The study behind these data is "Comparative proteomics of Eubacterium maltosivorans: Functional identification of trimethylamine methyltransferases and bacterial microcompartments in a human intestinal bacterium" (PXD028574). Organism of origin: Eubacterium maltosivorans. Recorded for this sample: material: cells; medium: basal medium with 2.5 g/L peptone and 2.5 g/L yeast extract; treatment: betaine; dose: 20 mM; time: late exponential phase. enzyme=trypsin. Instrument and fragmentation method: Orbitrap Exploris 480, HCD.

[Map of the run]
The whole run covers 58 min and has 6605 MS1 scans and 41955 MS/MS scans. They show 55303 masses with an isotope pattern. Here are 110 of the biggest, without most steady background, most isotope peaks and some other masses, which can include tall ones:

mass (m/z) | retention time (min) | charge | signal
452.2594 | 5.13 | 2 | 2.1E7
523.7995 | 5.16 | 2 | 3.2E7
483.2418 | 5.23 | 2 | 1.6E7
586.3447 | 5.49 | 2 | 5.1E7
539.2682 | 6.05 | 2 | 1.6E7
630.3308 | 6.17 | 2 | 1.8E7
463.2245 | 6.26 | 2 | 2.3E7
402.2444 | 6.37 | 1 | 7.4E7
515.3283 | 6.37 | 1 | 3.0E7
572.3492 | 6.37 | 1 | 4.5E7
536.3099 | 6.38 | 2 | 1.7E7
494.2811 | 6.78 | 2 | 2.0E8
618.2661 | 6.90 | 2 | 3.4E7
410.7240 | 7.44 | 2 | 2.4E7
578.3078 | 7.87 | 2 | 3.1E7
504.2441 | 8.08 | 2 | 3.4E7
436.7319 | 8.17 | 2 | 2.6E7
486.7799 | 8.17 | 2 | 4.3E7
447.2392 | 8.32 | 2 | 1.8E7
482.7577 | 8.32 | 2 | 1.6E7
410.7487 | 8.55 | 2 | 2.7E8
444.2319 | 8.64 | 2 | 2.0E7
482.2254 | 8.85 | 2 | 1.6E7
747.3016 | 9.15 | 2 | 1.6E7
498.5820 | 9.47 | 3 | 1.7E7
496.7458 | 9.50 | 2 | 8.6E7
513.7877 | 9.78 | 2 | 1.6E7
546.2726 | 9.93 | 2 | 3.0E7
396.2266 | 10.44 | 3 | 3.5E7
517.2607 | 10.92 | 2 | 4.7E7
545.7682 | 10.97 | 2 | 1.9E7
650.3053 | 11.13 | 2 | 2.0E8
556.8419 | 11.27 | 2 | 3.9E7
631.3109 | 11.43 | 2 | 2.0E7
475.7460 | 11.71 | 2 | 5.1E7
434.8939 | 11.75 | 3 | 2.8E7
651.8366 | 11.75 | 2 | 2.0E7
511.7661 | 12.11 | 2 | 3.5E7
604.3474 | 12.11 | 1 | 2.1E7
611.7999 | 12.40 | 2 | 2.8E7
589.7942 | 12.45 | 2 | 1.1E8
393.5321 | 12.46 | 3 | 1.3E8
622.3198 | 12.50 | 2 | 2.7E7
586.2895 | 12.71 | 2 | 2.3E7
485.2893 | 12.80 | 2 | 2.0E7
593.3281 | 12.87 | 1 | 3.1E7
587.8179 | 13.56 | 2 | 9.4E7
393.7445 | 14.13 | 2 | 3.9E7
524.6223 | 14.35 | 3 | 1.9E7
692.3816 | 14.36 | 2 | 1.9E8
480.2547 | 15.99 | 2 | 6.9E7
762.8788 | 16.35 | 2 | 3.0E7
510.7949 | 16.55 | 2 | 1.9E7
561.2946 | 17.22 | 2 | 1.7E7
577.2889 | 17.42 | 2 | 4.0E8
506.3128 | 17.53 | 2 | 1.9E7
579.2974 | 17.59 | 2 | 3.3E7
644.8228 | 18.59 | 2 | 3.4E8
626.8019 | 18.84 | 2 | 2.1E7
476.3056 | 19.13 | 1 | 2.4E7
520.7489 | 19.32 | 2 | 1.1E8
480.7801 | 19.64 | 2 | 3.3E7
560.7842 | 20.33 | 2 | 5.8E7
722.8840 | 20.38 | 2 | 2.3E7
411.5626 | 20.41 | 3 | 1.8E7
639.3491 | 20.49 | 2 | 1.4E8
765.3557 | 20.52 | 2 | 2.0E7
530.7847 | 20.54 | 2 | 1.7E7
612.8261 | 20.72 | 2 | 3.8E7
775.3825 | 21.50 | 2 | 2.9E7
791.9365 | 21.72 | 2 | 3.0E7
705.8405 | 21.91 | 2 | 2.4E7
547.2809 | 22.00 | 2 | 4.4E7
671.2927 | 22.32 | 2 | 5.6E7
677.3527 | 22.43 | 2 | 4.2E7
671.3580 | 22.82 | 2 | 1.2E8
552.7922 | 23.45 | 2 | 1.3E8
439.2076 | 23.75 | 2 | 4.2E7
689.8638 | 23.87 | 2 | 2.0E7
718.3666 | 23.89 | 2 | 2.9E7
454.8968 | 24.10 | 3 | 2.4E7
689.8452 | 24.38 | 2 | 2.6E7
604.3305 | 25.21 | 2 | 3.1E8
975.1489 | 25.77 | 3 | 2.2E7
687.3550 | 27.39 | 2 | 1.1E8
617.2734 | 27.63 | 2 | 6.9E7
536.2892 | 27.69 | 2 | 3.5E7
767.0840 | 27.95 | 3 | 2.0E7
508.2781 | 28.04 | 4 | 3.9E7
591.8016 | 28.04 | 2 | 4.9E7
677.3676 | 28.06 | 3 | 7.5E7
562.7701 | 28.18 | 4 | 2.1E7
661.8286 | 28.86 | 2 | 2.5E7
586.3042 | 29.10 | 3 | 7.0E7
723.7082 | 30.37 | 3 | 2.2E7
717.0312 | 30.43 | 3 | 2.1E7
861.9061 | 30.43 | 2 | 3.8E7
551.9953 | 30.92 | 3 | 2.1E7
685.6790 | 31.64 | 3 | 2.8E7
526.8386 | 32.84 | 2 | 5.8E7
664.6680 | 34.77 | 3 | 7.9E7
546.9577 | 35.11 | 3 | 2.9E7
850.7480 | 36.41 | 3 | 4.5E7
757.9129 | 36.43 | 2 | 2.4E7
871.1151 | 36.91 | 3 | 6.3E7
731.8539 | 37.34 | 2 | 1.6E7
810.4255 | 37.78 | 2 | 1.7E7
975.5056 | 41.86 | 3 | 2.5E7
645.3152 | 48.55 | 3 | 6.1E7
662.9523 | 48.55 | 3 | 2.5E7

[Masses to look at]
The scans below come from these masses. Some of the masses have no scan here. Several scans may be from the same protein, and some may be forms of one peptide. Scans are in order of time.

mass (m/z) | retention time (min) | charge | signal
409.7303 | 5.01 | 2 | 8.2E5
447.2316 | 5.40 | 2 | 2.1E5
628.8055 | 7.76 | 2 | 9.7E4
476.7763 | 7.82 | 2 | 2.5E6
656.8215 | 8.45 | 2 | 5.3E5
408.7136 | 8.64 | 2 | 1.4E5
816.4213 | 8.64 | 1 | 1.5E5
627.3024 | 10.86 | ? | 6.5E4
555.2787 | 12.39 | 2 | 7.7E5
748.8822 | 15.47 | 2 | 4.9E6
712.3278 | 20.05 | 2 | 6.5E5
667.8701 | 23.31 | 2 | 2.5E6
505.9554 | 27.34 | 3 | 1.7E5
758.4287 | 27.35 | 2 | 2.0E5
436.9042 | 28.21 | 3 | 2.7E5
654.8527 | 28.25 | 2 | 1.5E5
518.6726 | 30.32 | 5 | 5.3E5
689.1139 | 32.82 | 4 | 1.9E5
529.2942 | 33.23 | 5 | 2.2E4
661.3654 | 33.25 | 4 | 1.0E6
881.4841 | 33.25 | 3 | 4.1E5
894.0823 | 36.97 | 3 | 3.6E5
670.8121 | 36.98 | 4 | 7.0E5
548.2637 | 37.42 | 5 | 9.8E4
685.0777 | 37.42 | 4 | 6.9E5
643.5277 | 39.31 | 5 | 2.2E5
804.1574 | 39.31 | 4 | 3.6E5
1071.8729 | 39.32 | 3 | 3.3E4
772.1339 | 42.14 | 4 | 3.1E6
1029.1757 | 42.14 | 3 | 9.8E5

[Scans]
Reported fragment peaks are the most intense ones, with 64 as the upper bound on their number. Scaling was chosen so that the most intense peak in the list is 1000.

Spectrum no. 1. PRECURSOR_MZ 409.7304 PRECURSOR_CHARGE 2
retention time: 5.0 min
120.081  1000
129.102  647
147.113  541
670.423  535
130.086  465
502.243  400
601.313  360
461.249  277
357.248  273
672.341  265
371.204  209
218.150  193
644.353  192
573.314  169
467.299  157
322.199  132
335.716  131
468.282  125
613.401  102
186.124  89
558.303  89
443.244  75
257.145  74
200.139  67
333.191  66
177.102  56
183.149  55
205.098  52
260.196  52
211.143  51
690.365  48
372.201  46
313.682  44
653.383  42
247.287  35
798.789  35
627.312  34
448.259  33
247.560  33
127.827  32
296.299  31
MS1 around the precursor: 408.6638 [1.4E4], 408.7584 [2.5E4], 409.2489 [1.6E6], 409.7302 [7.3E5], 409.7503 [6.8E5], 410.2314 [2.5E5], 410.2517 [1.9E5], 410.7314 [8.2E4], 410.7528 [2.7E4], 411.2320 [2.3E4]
Annotated peaks:
m/z 147.113: y1 +K
m/z 218.150: y2 +A
m/z 448.259: y4 +MV
m/z 371.204: b3 +RVD
m/z 502.243: b4 +M
m/z 601.313: b5 +V
m/z 129.102: y1-H2O
m/z 130.086: y1-NH3
m/z 200.139: y2-H2O
m/z 573.314: a5
First choice: RVDMVAK
ID confidence: fair

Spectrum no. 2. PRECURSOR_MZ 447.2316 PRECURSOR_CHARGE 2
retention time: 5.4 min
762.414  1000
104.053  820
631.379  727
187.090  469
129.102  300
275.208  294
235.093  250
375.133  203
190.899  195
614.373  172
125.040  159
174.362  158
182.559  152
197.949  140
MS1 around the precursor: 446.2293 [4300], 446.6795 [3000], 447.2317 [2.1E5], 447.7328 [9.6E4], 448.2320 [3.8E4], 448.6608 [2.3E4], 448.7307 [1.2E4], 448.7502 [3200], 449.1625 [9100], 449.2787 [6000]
Annotated peaks:
m/z 275.208: y2 +KK
m/z 631.379: y5 +ENI
m/z 762.414: y6 +M
m/z 129.102: y1-H2O
m/z 235.093: a2
m/z 375.133: internal-MEN
m/z 104.053: immonium M
First choice: MMENIKK
ID confidence: good

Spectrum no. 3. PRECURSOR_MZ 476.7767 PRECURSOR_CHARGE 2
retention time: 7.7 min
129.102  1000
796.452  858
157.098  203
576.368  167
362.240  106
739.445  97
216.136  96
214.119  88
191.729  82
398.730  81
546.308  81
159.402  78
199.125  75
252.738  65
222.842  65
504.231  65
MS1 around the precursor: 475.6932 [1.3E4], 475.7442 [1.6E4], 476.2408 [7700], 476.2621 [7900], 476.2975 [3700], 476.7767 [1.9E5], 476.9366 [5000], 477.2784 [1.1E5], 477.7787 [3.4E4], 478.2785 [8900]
Annotated peaks:
m/z 362.240: y3 +SKK
m/z 576.368: y5 +TL
m/z 739.445: y6 +Y
m/z 796.452: y7 +G
m/z 398.730: y7++
m/z 157.098: b2 +GV
m/z 214.119: b3 +G
m/z 129.102: a2
m/z 216.136: internal-SK
First choice: GVGYTLSKK
ID confidence: firm

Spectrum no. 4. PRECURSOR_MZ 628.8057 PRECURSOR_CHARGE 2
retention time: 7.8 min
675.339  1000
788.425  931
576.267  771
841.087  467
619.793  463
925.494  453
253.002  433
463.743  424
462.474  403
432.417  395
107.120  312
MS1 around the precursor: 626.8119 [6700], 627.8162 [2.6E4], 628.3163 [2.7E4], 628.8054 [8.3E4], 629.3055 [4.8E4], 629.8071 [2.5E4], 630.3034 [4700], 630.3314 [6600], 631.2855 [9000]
Annotated peaks:
m/z 576.267: y5
m/z 675.339: y6 +V
m/z 788.425: y7 +L
m/z 925.494: y8 +H
m/z 619.793: prec-H2O++
First choice: MAEHLVSQGER
ID confidence: good

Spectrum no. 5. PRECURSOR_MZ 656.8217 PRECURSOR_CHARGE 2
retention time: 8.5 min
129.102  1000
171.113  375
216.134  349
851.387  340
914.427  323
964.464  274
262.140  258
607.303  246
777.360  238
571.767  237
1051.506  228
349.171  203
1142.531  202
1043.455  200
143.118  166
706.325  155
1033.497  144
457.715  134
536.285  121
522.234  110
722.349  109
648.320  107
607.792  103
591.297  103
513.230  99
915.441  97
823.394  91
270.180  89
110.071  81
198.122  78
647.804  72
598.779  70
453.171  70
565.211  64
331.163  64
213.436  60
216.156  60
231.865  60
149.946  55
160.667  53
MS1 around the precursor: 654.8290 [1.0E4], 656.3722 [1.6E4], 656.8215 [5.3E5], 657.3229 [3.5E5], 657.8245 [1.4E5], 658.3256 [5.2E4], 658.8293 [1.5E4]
Annotated peaks:
m/z 262.140: y2 +KD
m/z 349.171: y3 +S
m/z 591.297: y5 +EL
m/z 706.325: y6 +D
m/z 777.360: y7 +A
m/z 914.427: y8 +H
m/z 457.715: y8++
m/z 1043.455: y9 +E
m/z 522.234: y9++
m/z 1142.531: y10 +V
m/z 571.767: y10++
m/z 171.113: b2 +VA
m/z 270.180: b3 +V
m/z 536.285: b5 +EH
m/z 722.349: b7 +AD
m/z 851.387: b8 +E
m/z 964.464: b9 +L
m/z 1051.506: b10 +S
m/z 331.163: y3-H2O
m/z 513.230: y9-H2O++
m/z 598.779: y11-NH3++
m/z 1033.497: b10-H2O
m/z 143.118: a2
m/z 823.394: a8
m/z 198.122: internal-SK-H2O
m/z 216.134: internal-SK
m/z 453.171: internal-EHAD
m/z 110.071: immonium H
First choice: VAVEHADELSKD
ID confidence: firm

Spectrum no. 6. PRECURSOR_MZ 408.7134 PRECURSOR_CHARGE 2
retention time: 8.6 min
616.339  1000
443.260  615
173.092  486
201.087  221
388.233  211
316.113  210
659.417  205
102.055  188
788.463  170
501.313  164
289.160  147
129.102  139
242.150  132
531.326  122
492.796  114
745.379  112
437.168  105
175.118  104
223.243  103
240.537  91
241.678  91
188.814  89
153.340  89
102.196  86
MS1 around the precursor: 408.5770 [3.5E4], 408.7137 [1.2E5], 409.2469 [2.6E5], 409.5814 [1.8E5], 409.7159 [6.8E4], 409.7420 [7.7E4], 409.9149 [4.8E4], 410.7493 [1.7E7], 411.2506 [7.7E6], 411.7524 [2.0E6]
Annotated peaks:
m/z 175.118: y1 +R
m/z 501.313: y4 +VNI
m/z 616.339: y5 +D
m/z 745.379: y6 +E
m/z 201.087: b2 +AE
m/z 316.113: b3 +D
m/z 173.092: a2
m/z 102.055: immonium E
First choice: AEDVNIR
ID confidence: good

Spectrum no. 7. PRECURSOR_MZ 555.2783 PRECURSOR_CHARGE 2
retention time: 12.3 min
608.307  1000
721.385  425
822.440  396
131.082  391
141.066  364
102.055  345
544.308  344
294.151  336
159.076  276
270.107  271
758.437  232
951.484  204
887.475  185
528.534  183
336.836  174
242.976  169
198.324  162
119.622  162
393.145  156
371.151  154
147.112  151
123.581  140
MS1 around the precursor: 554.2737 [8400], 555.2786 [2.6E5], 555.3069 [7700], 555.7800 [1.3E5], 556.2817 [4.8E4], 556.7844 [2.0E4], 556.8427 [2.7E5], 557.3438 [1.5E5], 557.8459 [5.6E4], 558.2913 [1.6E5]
Annotated peaks:
m/z 147.112: y1 +K
m/z 294.151: y2 +M(ox)
m/z 608.307: y5 +SNL
m/z 721.385: y6 +L
m/z 822.440: y7 +T
m/z 951.484: y8 +E
m/z 159.076: b2 +GT
m/z 544.308: y5-CH4SO
m/z 758.437: y7-CH4SO
m/z 141.066: b2-H2O
m/z 270.107: b3-H2O
m/z 371.151: b4-H2O
m/z 131.082: a2
m/z 102.055: immonium E
First choice: GTETLSNLM(ox)K
ID confidence: firm

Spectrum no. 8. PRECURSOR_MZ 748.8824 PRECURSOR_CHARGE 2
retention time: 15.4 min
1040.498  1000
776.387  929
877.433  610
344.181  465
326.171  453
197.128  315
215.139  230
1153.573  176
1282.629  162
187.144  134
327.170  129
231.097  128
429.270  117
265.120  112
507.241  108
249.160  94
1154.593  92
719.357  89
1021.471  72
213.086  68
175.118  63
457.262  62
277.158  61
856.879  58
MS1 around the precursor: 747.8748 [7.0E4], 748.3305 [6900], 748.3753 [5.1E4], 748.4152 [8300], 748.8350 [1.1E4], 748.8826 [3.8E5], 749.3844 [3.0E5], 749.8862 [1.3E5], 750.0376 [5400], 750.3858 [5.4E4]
Annotated peaks: nothing assigned
First choice: unassigned

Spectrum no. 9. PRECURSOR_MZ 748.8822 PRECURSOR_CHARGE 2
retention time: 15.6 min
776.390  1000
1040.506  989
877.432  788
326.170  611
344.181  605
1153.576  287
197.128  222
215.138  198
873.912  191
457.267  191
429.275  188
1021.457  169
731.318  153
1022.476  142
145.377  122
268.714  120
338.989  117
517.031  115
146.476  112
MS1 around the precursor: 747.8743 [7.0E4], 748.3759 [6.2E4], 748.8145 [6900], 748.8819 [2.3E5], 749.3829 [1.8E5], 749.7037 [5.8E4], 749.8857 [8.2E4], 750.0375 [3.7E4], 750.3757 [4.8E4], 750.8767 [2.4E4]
Annotated peaks: nothing assigned
First choice: unassigned

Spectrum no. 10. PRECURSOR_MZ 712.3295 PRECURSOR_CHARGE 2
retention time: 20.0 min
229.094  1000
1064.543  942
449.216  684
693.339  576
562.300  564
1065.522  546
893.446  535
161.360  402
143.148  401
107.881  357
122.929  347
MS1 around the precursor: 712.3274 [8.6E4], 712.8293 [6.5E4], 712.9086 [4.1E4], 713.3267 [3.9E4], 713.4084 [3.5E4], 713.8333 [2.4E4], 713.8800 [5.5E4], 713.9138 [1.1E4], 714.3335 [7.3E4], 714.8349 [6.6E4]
Annotated peaks:
m/z 449.216: y4
m/z 562.300: y5 +I
m/z 693.339: y6 +M
m/z 893.446: y8 +SL
m/z 1064.543: y10 +GN
m/z 229.094: b2 +NN
First choice: NNMGNSLMIGC(pam)AK
ID confidence: fair

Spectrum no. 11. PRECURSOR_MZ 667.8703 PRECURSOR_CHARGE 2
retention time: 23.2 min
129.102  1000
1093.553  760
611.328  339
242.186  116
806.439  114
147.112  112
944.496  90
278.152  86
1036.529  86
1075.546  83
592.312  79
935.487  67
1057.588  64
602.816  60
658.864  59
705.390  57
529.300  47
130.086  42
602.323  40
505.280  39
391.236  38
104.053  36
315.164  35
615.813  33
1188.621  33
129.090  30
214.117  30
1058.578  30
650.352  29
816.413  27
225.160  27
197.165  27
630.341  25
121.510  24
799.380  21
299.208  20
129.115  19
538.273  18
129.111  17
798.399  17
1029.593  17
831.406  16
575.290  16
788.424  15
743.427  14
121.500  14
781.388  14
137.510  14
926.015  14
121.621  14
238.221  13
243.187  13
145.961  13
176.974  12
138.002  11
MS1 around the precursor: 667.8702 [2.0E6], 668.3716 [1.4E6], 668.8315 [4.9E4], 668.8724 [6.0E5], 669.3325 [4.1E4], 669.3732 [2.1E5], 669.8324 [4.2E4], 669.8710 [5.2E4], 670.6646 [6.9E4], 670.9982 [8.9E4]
Annotated peaks:
m/z 147.112: y1 +K
m/z 278.152: y2 +M
m/z 391.236: y3 +L
m/z 505.280: y4 +N
m/z 592.312: y5 +S
m/z 705.390: y6 +L
m/z 806.439: y7 +T
m/z 935.487: y8 +E
m/z 1036.529: y9 +T
m/z 1093.553: y10 +G
m/z 611.328: y11++ +K
m/z 242.186: b2 +LK
m/z 299.208: b3 +G
m/z 529.300: b5 +TE
m/z 630.341: b6 +T
m/z 743.427: b7 +L
m/z 944.496: b9 +SN
m/z 1057.588: b10 +L
m/z 1188.621: b11 +M
m/z 129.102: y1-H2O
m/z 130.086: y1-NH3
m/z 575.290: y5-NH3
m/z 788.424: y7-H2O
m/z 1075.546: y10-H2O
m/z 538.273: y10-H2O++
m/z 602.323: y11-H2O++
m/z 602.816: y11-NH3++
m/z 225.160: b2-NH3
m/z 1029.593: a10
m/z 658.864: prec-H2O++
m/z 315.164: internal-LSN
m/z 104.053: immonium M
First choice: LKGTETLSNLMK
ID confidence: firm

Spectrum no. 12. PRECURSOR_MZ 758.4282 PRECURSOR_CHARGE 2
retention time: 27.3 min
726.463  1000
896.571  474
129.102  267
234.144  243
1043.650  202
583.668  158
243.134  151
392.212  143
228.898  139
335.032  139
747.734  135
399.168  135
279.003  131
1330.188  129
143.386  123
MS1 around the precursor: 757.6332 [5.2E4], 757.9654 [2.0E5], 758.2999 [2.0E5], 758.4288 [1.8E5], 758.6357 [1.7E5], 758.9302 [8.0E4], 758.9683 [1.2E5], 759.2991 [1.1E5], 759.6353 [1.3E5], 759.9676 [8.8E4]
Annotated peaks:
m/z 726.463: y6
m/z 896.571: y8 +GI
m/z 1043.650: y9 +F
m/z 243.134: b2 +IE
First choice: IETEFGIPIVNKR
ID confidence: good

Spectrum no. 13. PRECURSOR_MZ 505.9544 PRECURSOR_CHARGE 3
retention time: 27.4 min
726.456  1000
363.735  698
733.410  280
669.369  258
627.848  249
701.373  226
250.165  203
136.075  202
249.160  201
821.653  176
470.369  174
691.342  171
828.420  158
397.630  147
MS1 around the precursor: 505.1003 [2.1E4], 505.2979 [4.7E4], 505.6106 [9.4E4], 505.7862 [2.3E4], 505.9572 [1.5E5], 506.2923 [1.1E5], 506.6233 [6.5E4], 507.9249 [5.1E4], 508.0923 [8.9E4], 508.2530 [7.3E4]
Annotated peaks:
m/z 726.456: y6
m/z 363.735: y6++
First choice: IETEFGIPIVNKR
ID confidence: tentative

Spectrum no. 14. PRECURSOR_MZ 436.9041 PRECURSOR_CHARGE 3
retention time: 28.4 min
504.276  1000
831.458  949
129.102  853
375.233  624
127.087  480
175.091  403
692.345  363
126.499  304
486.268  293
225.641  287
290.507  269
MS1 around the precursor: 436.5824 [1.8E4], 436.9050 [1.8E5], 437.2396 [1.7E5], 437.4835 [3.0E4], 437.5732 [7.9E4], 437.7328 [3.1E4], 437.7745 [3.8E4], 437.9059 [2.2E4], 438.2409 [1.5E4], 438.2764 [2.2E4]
Annotated peaks:
m/z 375.233: y3 +TVR
m/z 504.276: y4 +E
m/z 831.458: y7 +DVL
m/z 692.345: b6
m/z 486.268: y4-H2O
m/z 175.091: a2
First choice: AMFKDVLETVR
ID confidence: good

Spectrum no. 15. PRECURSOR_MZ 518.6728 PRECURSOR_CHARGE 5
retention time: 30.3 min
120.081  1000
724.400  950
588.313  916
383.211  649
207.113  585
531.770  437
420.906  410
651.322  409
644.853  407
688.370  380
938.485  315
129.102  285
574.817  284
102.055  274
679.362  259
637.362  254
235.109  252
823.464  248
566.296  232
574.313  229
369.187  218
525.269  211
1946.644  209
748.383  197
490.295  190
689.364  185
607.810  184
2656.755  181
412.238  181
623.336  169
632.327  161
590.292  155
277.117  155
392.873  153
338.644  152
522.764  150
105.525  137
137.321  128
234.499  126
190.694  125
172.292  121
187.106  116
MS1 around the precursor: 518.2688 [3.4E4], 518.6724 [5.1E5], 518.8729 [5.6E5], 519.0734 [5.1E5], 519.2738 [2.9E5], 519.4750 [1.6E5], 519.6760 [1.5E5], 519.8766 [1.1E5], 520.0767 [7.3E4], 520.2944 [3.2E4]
Annotated peaks:
m/z 490.295: y4
m/z 637.362: y5 +F
m/z 724.400: y6 +S
m/z 823.464: y7 +V
m/z 412.238: y7++
m/z 938.485: y8 +D
m/z 607.810: y10++ +FE
m/z 651.322: y11++ +S
m/z 369.187: b3 +RPD
m/z 748.383: b6 +HEI
m/z 531.770: b9++ +KGE
m/z 588.313: b10++ +I
m/z 644.853: b11++ +I
m/z 688.370: b12++ +S
m/z 129.102: y1-H2O
m/z 525.269: y9-H2O++
m/z 522.764: b9-H2O++
m/z 679.362: b12-H2O++
m/z 187.106: internal-VS
m/z 207.113: internal-SF-CO
m/z 235.109: internal-SF
m/z 277.117: internal-FE
m/z 102.055: immonium E
m/z 120.081: immonium F
First choice: RPDHEIKGEIISFEDVSFNTKK
ID confidence: firm

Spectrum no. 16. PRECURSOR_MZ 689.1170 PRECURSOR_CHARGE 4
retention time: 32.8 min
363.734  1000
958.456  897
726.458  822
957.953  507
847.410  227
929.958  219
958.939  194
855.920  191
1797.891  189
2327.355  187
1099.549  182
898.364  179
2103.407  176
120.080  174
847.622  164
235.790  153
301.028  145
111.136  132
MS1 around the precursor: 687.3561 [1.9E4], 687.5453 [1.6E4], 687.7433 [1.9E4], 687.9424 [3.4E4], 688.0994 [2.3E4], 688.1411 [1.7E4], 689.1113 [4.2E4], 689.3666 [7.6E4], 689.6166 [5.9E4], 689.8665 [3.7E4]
Annotated peaks:
m/z 726.458: y6
m/z 363.734: y6++
m/z 855.920: b15++
m/z 957.953: b17++ +FG
m/z 847.410: b15-NH3++
m/z 120.080: immonium F
m/z 958.456: b17++ isotope
First choice: MAEHLVSQGERIETEFGIPIVNKR
ID confidence: tentative

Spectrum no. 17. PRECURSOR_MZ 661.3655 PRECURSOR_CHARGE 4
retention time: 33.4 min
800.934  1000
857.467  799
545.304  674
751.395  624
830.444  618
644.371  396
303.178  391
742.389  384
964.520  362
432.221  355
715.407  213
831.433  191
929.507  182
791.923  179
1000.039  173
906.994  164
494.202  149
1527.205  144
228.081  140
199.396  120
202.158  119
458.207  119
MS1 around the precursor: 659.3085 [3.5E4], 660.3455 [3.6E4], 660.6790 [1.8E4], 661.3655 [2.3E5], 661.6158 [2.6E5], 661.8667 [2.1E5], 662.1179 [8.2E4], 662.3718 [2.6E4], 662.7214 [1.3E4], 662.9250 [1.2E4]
Annotated peaks:
m/z 303.178: y3 +GAR
m/z 432.221: y4 +E
m/z 545.304: y5 +L
m/z 644.371: y6 +V
m/z 715.407: y7 +A
m/z 830.444: y8 +D
m/z 929.507: y9 +V
m/z 751.395: b15++
m/z 800.934: b16++ +V
m/z 857.467: b17++ +L
m/z 906.994: b18++ +V
m/z 964.520: b19++ +D
m/z 1000.039: b20++ +A
m/z 742.389: b15-H2O++
m/z 791.923: b16-H2O++
First choice: IVGIHGSPRPQGNSTVLVDAVLEGAR
ID confidence: good

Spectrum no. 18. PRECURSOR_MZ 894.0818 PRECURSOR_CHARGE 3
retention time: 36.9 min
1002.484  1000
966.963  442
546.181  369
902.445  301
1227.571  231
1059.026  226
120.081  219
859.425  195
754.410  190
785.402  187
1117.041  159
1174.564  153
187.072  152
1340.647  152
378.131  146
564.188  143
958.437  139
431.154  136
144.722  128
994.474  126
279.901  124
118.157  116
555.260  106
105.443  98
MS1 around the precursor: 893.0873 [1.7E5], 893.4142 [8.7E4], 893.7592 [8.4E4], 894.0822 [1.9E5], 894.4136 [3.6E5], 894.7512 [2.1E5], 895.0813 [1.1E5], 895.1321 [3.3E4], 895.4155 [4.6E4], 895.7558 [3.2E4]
Annotated peaks:
m/z 555.260: y4
m/z 754.410: y6 +KA
m/z 1227.571: y10
m/z 1340.647: y11 +I
m/z 785.402: y13++ +TQ
m/z 902.445: y15++ +SF
m/z 966.963: y16++ +E
m/z 1002.484: y17++ +A
m/z 1059.026: y18++ +I
m/z 187.072: b2 +EG
m/z 564.188: b5 +FDD
m/z 958.437: y16-NH3++
m/z 431.154: b4-H2O
m/z 546.181: b5-H2O
m/z 378.131: internal-FDD
m/z 120.081: immonium F
First choice: EGFDDIAESFTQIC(pam)VAEKAHENR
ID confidence: speculative

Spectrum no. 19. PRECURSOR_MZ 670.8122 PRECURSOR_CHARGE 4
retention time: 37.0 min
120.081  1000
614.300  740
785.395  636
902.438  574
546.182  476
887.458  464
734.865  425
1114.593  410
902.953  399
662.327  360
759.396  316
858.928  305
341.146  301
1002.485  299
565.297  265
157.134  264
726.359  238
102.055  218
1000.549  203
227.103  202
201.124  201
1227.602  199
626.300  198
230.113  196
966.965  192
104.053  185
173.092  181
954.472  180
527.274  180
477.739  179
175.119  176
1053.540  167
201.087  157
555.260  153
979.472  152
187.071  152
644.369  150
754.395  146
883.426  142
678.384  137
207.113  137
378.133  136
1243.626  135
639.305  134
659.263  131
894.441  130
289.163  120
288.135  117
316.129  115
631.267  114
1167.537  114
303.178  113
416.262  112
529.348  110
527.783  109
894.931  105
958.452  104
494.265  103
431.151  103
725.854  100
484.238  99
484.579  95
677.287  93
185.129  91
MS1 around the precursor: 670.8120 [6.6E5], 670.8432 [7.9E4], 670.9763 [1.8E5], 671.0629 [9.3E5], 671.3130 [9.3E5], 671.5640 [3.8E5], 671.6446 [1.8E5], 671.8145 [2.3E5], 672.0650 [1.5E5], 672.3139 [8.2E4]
Annotated peaks:
m/z 175.119: y1 +R
m/z 289.163: y2 +N
m/z 555.260: y4 +HE
m/z 626.300: y5 +A
m/z 754.395: y6 +K
m/z 883.426: y7 +E
m/z 954.472: y8 +A
m/z 477.739: y8++
m/z 1053.540: y9 +V
m/z 527.274: y9++
m/z 1227.602: y10 +C(pam)
m/z 614.300: y10++
m/z 734.865: y12++ +QI
m/z 785.395: y13++ +T
m/z 858.928: y14++ +F
m/z 902.438: y15++ +S
m/z 966.965: y16++ +E
m/z 1002.485: y17++ +A
m/z 187.071: b2 +EG
m/z 677.287: b6
m/z 662.327: y11-NH3++
m/z 725.854: y12-H2O++
m/z 726.359: y12-NH3++
m/z 958.452: y16-NH3++
m/z 316.129: b3-H2O
m/z 431.151: b4-H2O
m/z 546.182: b5-H2O
m/z 659.263: b6-H2O
m/z 102.055: a1
m/z 157.134: internal-IA-CO
m/z 173.092: internal-AE-CO
m/z 185.129: internal-IA
m/z 201.087: internal-AE
m/z 230.113: internal-TQ
m/z 288.135: internal-IC(pam)
m/z 120.081: immonium F
First choice: EGFDDIAESFTQIC(pam)VAEKAHENR
ID confidence: good

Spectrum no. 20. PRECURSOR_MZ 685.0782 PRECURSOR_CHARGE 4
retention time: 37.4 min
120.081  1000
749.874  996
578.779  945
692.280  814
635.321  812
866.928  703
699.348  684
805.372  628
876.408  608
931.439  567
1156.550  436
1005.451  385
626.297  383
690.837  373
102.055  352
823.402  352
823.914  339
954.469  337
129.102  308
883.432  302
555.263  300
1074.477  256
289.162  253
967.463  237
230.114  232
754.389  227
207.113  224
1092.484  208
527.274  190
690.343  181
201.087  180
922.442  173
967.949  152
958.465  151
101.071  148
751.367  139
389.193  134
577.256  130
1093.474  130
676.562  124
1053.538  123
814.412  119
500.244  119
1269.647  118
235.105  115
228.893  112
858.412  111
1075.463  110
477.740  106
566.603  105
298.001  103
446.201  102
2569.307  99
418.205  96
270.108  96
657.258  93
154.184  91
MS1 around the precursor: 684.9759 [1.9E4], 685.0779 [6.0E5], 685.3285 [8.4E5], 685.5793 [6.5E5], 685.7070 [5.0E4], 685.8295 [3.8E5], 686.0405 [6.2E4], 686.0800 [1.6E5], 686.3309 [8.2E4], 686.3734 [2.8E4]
Relative to scan 19, the neutral mass is about 57.06 Da heavier. The peaks in common include scan 19's y4, y5, y6, y7, y8, y8++, y9 and y9++.
Annotated peaks:
m/z 289.162: y2 +NR
m/z 418.205: y3 +E
m/z 555.263: y4 +H
m/z 626.297: y5 +A
m/z 754.389: y6 +K
m/z 883.432: y7 +E
m/z 954.469: y8 +A
m/z 477.740: y8++
m/z 1053.538: y9 +V
m/z 527.274: y9++
m/z 1156.550: y10 +C
m/z 578.779: y10++
m/z 1269.647: y11 +I
m/z 635.321: y11++
m/z 699.348: y12++ +Q
m/z 749.874: y13++ +T
m/z 500.244: y13+++
m/z 823.402: y14++ +F
m/z 866.928: y15++ +S
m/z 931.439: y16++ +E
m/z 577.256: b5
m/z 692.280: b6 +D
m/z 805.372: b7 +I
m/z 876.408: b8 +A
m/z 1005.451: b9 +E
m/z 1092.484: b10 +S
m/z 690.343: y12-H2O++
m/z 690.837: y12-NH3++
m/z 814.412: y14-H2O++
m/z 922.442: y16-H2O++
m/z 958.465: y17-NH3++
m/z 858.412: b8-H2O
m/z 1074.477: b10-H2O
m/z 1075.463: b10-NH3
m/z 201.087: internal-AE
m/z 207.113: internal-SF-CO
m/z 230.114: internal-TQ
m/z 235.105: internal-SF
m/z 101.071: immonium Q
m/z 102.055: immonium E
m/z 120.081: immonium F
First choice: KEGFDDIAESFTQICVAEKAHENR
ID confidence: firm

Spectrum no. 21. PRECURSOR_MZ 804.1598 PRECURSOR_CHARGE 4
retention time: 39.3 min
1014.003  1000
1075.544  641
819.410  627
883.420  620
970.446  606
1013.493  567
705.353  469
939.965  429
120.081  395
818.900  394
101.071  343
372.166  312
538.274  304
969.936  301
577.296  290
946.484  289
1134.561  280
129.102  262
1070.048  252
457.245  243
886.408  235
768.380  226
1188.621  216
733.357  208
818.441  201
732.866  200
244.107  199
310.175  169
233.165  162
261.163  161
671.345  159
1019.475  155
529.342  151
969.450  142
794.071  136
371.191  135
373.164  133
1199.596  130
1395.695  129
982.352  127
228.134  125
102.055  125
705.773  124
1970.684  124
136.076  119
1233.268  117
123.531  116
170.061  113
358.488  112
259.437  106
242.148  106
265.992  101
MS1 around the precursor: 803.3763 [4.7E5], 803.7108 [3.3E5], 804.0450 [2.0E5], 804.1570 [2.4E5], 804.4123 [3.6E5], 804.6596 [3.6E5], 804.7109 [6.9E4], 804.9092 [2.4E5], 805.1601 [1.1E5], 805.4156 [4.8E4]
Annotated peaks:
m/z 310.175: y2 +YK
m/z 457.245: y3 +F
m/z 732.866: y12++
m/z 768.380: y13++ +A
m/z 818.900: y14++ +T
m/z 883.420: y15++ +E
m/z 939.965: y16++ +L
m/z 1013.493: y17++ +F
m/z 1070.048: y18++ +I
m/z 1134.561: y19++ +E
m/z 577.296: b5
m/z 705.353: b6 +Q
m/z 818.441: b7 +I
m/z 946.484: b8 +Q
m/z 1075.544: b9 +E
m/z 538.274: b9++
m/z 1188.621: b10 +I
m/z 129.102: y1-H2O
m/z 228.134: internal-VQ
m/z 242.148: internal-QI
m/z 371.191: internal-IQE
m/z 101.071: immonium Q
m/z 102.055: immonium E
m/z 120.081: immonium F
m/z 136.076: immonium Y
m/z 819.410: y14++ isotope
m/z 1014.003: y17++ isotope
First choice: KEGYVQIQEIFLETAANEKEHAEVFYK
ID confidence: firm

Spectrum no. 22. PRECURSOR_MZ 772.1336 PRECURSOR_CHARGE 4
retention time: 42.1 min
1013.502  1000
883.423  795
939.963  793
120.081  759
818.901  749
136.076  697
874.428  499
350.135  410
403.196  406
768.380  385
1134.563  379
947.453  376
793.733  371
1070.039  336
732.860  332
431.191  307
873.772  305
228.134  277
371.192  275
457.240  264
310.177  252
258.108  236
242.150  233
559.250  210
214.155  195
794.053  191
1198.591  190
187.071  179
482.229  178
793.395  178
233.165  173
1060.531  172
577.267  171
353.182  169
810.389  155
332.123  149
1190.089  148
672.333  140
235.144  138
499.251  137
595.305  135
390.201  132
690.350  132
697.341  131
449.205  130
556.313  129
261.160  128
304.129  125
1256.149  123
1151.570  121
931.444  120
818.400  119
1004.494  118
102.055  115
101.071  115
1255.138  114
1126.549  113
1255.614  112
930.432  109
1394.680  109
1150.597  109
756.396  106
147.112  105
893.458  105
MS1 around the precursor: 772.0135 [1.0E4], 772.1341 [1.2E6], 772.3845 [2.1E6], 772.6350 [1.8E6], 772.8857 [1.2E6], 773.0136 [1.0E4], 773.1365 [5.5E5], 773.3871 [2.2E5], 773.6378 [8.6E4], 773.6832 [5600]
Compared with scan 21, this peptide measures about 128.10 Da lighter. Recurring here: that scan's y12++, y13++, y14++, y15++, y16++, y17++, y18++ and y19++. Moved by the same mass: that scan's b7 to 690.350 (b6 here), b9 to 947.453 (b8 here), b10 to 1060.531 (b9 here).
Annotated peaks:
m/z 147.112: y1 +K
m/z 310.177: y2 +Y
m/z 457.240: y3 +F
m/z 556.313: y4 +V
m/z 756.396: y6 +AE
m/z 893.458: y7 +H
m/z 1150.597: y9 +KE
m/z 697.341: y11++ +NE
m/z 732.860: y12++ +A
m/z 768.380: y13++ +A
m/z 818.901: y14++ +T
m/z 883.423: y15++ +E
m/z 939.963: y16++ +L
m/z 1013.502: y17++ +F
m/z 1070.039: y18++ +I
m/z 1134.563: y19++ +E
m/z 1198.591: y20++ +Q
m/z 1255.138: y21++ +I
m/z 187.071: b2 +EG
m/z 350.135: b3 +Y
m/z 449.205: b4 +V
m/z 577.267: b5 +Q
m/z 690.350: b6 +I
m/z 818.400: b7 +Q
m/z 947.453: b8 +E
m/z 1060.531: b9 +I
m/z 1004.494: y8-H2O
m/z 810.389: y14-NH3++
m/z 874.428: y15-H2O++
m/z 931.444: y16-NH3++
m/z 1190.089: y20-NH3++
m/z 332.123: b3-H2O
m/z 431.191: b4-H2O
m/z 559.250: b5-H2O
m/z 672.333: b6-H2O
m/z 930.432: b8-NH3
m/z 102.055: a1
m/z 214.155: internal-QI-CO
m/z 228.134: internal-VQ
m/z 233.165: internal-IF-CO
m/z 242.150: internal-QI
m/z 258.108: internal-QE
m/z 261.160: internal-IF
m/z 353.182: internal-IQE-H2O
m/z 371.192: internal-IQE
m/z 390.201: internal-EIF
m/z 499.251: internal-QIQE
m/z 101.071: immonium Q
m/z 120.081: immonium F
m/z 136.076: immonium Y
First choice: EGYVQIQEIFLETAANEKEHAEVFYK
ID confidence: firm

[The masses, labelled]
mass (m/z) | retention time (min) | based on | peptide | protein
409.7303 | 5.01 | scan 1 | RVDMVAK (uncertain) | Amino acid ABC transporter ATP-binding protein (A0A2A5T8G1), if the peptide is right
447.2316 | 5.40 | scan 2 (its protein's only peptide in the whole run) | MMENIKK | NIF system FeS cluster assembly NifU N-terminal domain-containing protein (A0A4P9CB76) (rests on one peptide)
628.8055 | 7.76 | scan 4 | MAEHLVSQGER | UPF0210 protein CPZ25_004970 (A0A2A5T9U1)
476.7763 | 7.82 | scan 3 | GVGYTLSKK | Stage 0 sporulation protein A homolog (A0A4P9C3X5)
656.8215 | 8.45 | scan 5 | VAVEHADELSKD | nusB
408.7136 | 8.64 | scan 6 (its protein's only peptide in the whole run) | AEDVNIR | ACT domain-containing protein (A0A4P9CBN9) (rests on one peptide)
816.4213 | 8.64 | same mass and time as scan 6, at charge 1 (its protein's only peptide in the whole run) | AEDVNIR | ACT domain-containing protein (A0A4P9CBN9) (rests on one peptide)
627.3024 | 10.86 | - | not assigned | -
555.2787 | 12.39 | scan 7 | GTETLSNLM(ox)K | Rubrerythrin family protein (A0A4P9CB56)
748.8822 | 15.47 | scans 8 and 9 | not assigned | -
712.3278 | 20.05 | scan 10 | NNMGNSLMIGC(pam)AK (uncertain) | argF, if the peptide is right
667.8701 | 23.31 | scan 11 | LKGTETLSNLMK | Rubrerythrin family protein (A0A4P9CB56)
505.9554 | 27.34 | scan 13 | IETEFGIPIVNKR (uncertain) | UPF0210 protein CPZ25_004970 (A0A2A5T9U1), if the peptide is right
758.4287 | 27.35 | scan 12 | IETEFGIPIVNKR | UPF0210 protein CPZ25_004970 (A0A2A5T9U1)
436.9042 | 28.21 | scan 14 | AMFKDVLETVR | UPF0210 protein CPZ25_004970 (A0A2A5T9U1)
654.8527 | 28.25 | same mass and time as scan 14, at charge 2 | AMFKDVLETVR | UPF0210 protein CPZ25_004970 (A0A2A5T9U1)
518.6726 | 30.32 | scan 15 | RPDHEIKGEIISFEDVSFNTKK | Stage 0 sporulation protein A homolog (A0A4P9C3X5)
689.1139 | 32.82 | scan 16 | MAEHLVSQGERIETEFGIPIVNKR (uncertain) | UPF0210 protein CPZ25_004970 (A0A2A5T9U1), if the peptide is right
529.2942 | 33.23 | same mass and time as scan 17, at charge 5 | IVGIHGSPRPQGNSTVLVDAVLEGAR | Flavodoxin family protein (A0A4P9C923)
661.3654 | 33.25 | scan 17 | IVGIHGSPRPQGNSTVLVDAVLEGAR | Flavodoxin family protein (A0A4P9C923)
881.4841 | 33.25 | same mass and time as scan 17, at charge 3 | IVGIHGSPRPQGNSTVLVDAVLEGAR | Flavodoxin family protein (A0A4P9C923)
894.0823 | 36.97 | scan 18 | EGFDDIAESFTQIC(pam)VAEKAHENR (only a guess) | Rubrerythrin family protein (A0A4P9CB56), if the peptide is right
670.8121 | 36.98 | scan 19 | EGFDDIAESFTQIC(pam)VAEKAHENR | Rubrerythrin family protein (A0A4P9CB56)
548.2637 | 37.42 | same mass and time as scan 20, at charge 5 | KEGFDDIAESFTQICVAEKAHENR | Rubrerythrin family protein (A0A4P9CB56)
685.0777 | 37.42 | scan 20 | KEGFDDIAESFTQICVAEKAHENR | Rubrerythrin family protein (A0A4P9CB56)
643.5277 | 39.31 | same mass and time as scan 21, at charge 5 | KEGYVQIQEIFLETAANEKEHAEVFYK | Rubrerythrin family protein (A0A4P9CB56)
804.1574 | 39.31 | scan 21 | KEGYVQIQEIFLETAANEKEHAEVFYK | Rubrerythrin family protein (A0A4P9CB56)
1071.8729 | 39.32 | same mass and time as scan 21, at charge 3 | KEGYVQIQEIFLETAANEKEHAEVFYK | Rubrerythrin family protein (A0A4P9CB56)
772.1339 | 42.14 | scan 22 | EGYVQIQEIFLETAANEKEHAEVFYK | Rubrerythrin family protein (A0A4P9CB56)
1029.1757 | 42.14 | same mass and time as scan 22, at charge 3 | EGYVQIQEIFLETAANEKEHAEVFYK | Rubrerythrin family protein (A0A4P9CB56)

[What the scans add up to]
- Scans 3 and 15: 2 peptides of Stage 0 sporulation protein A homolog (CPZ25_001670, A0A4P9C3X5). These scans cover residues 118-139 and 214-222 of its 222 residues.
- Scans 4, 12 and 14: 3 peptides of UPF0210 protein CPZ25_004970 (CPZ25_004970, A0A2A5T9U1). These scans cover residues 2-12 and 52-75 of its 452 residues. Scans 13 and 16 may belong here too.
- Scans 7, 11, 19, 20, 21 and 22: 6 peptides of Rubrerythrin family protein (CPZ25_016520, A0A4P9CB56). These scans cover residues 4-15, 36-62 and 117-140 of its 197 residues. Scan 18 may belong here too.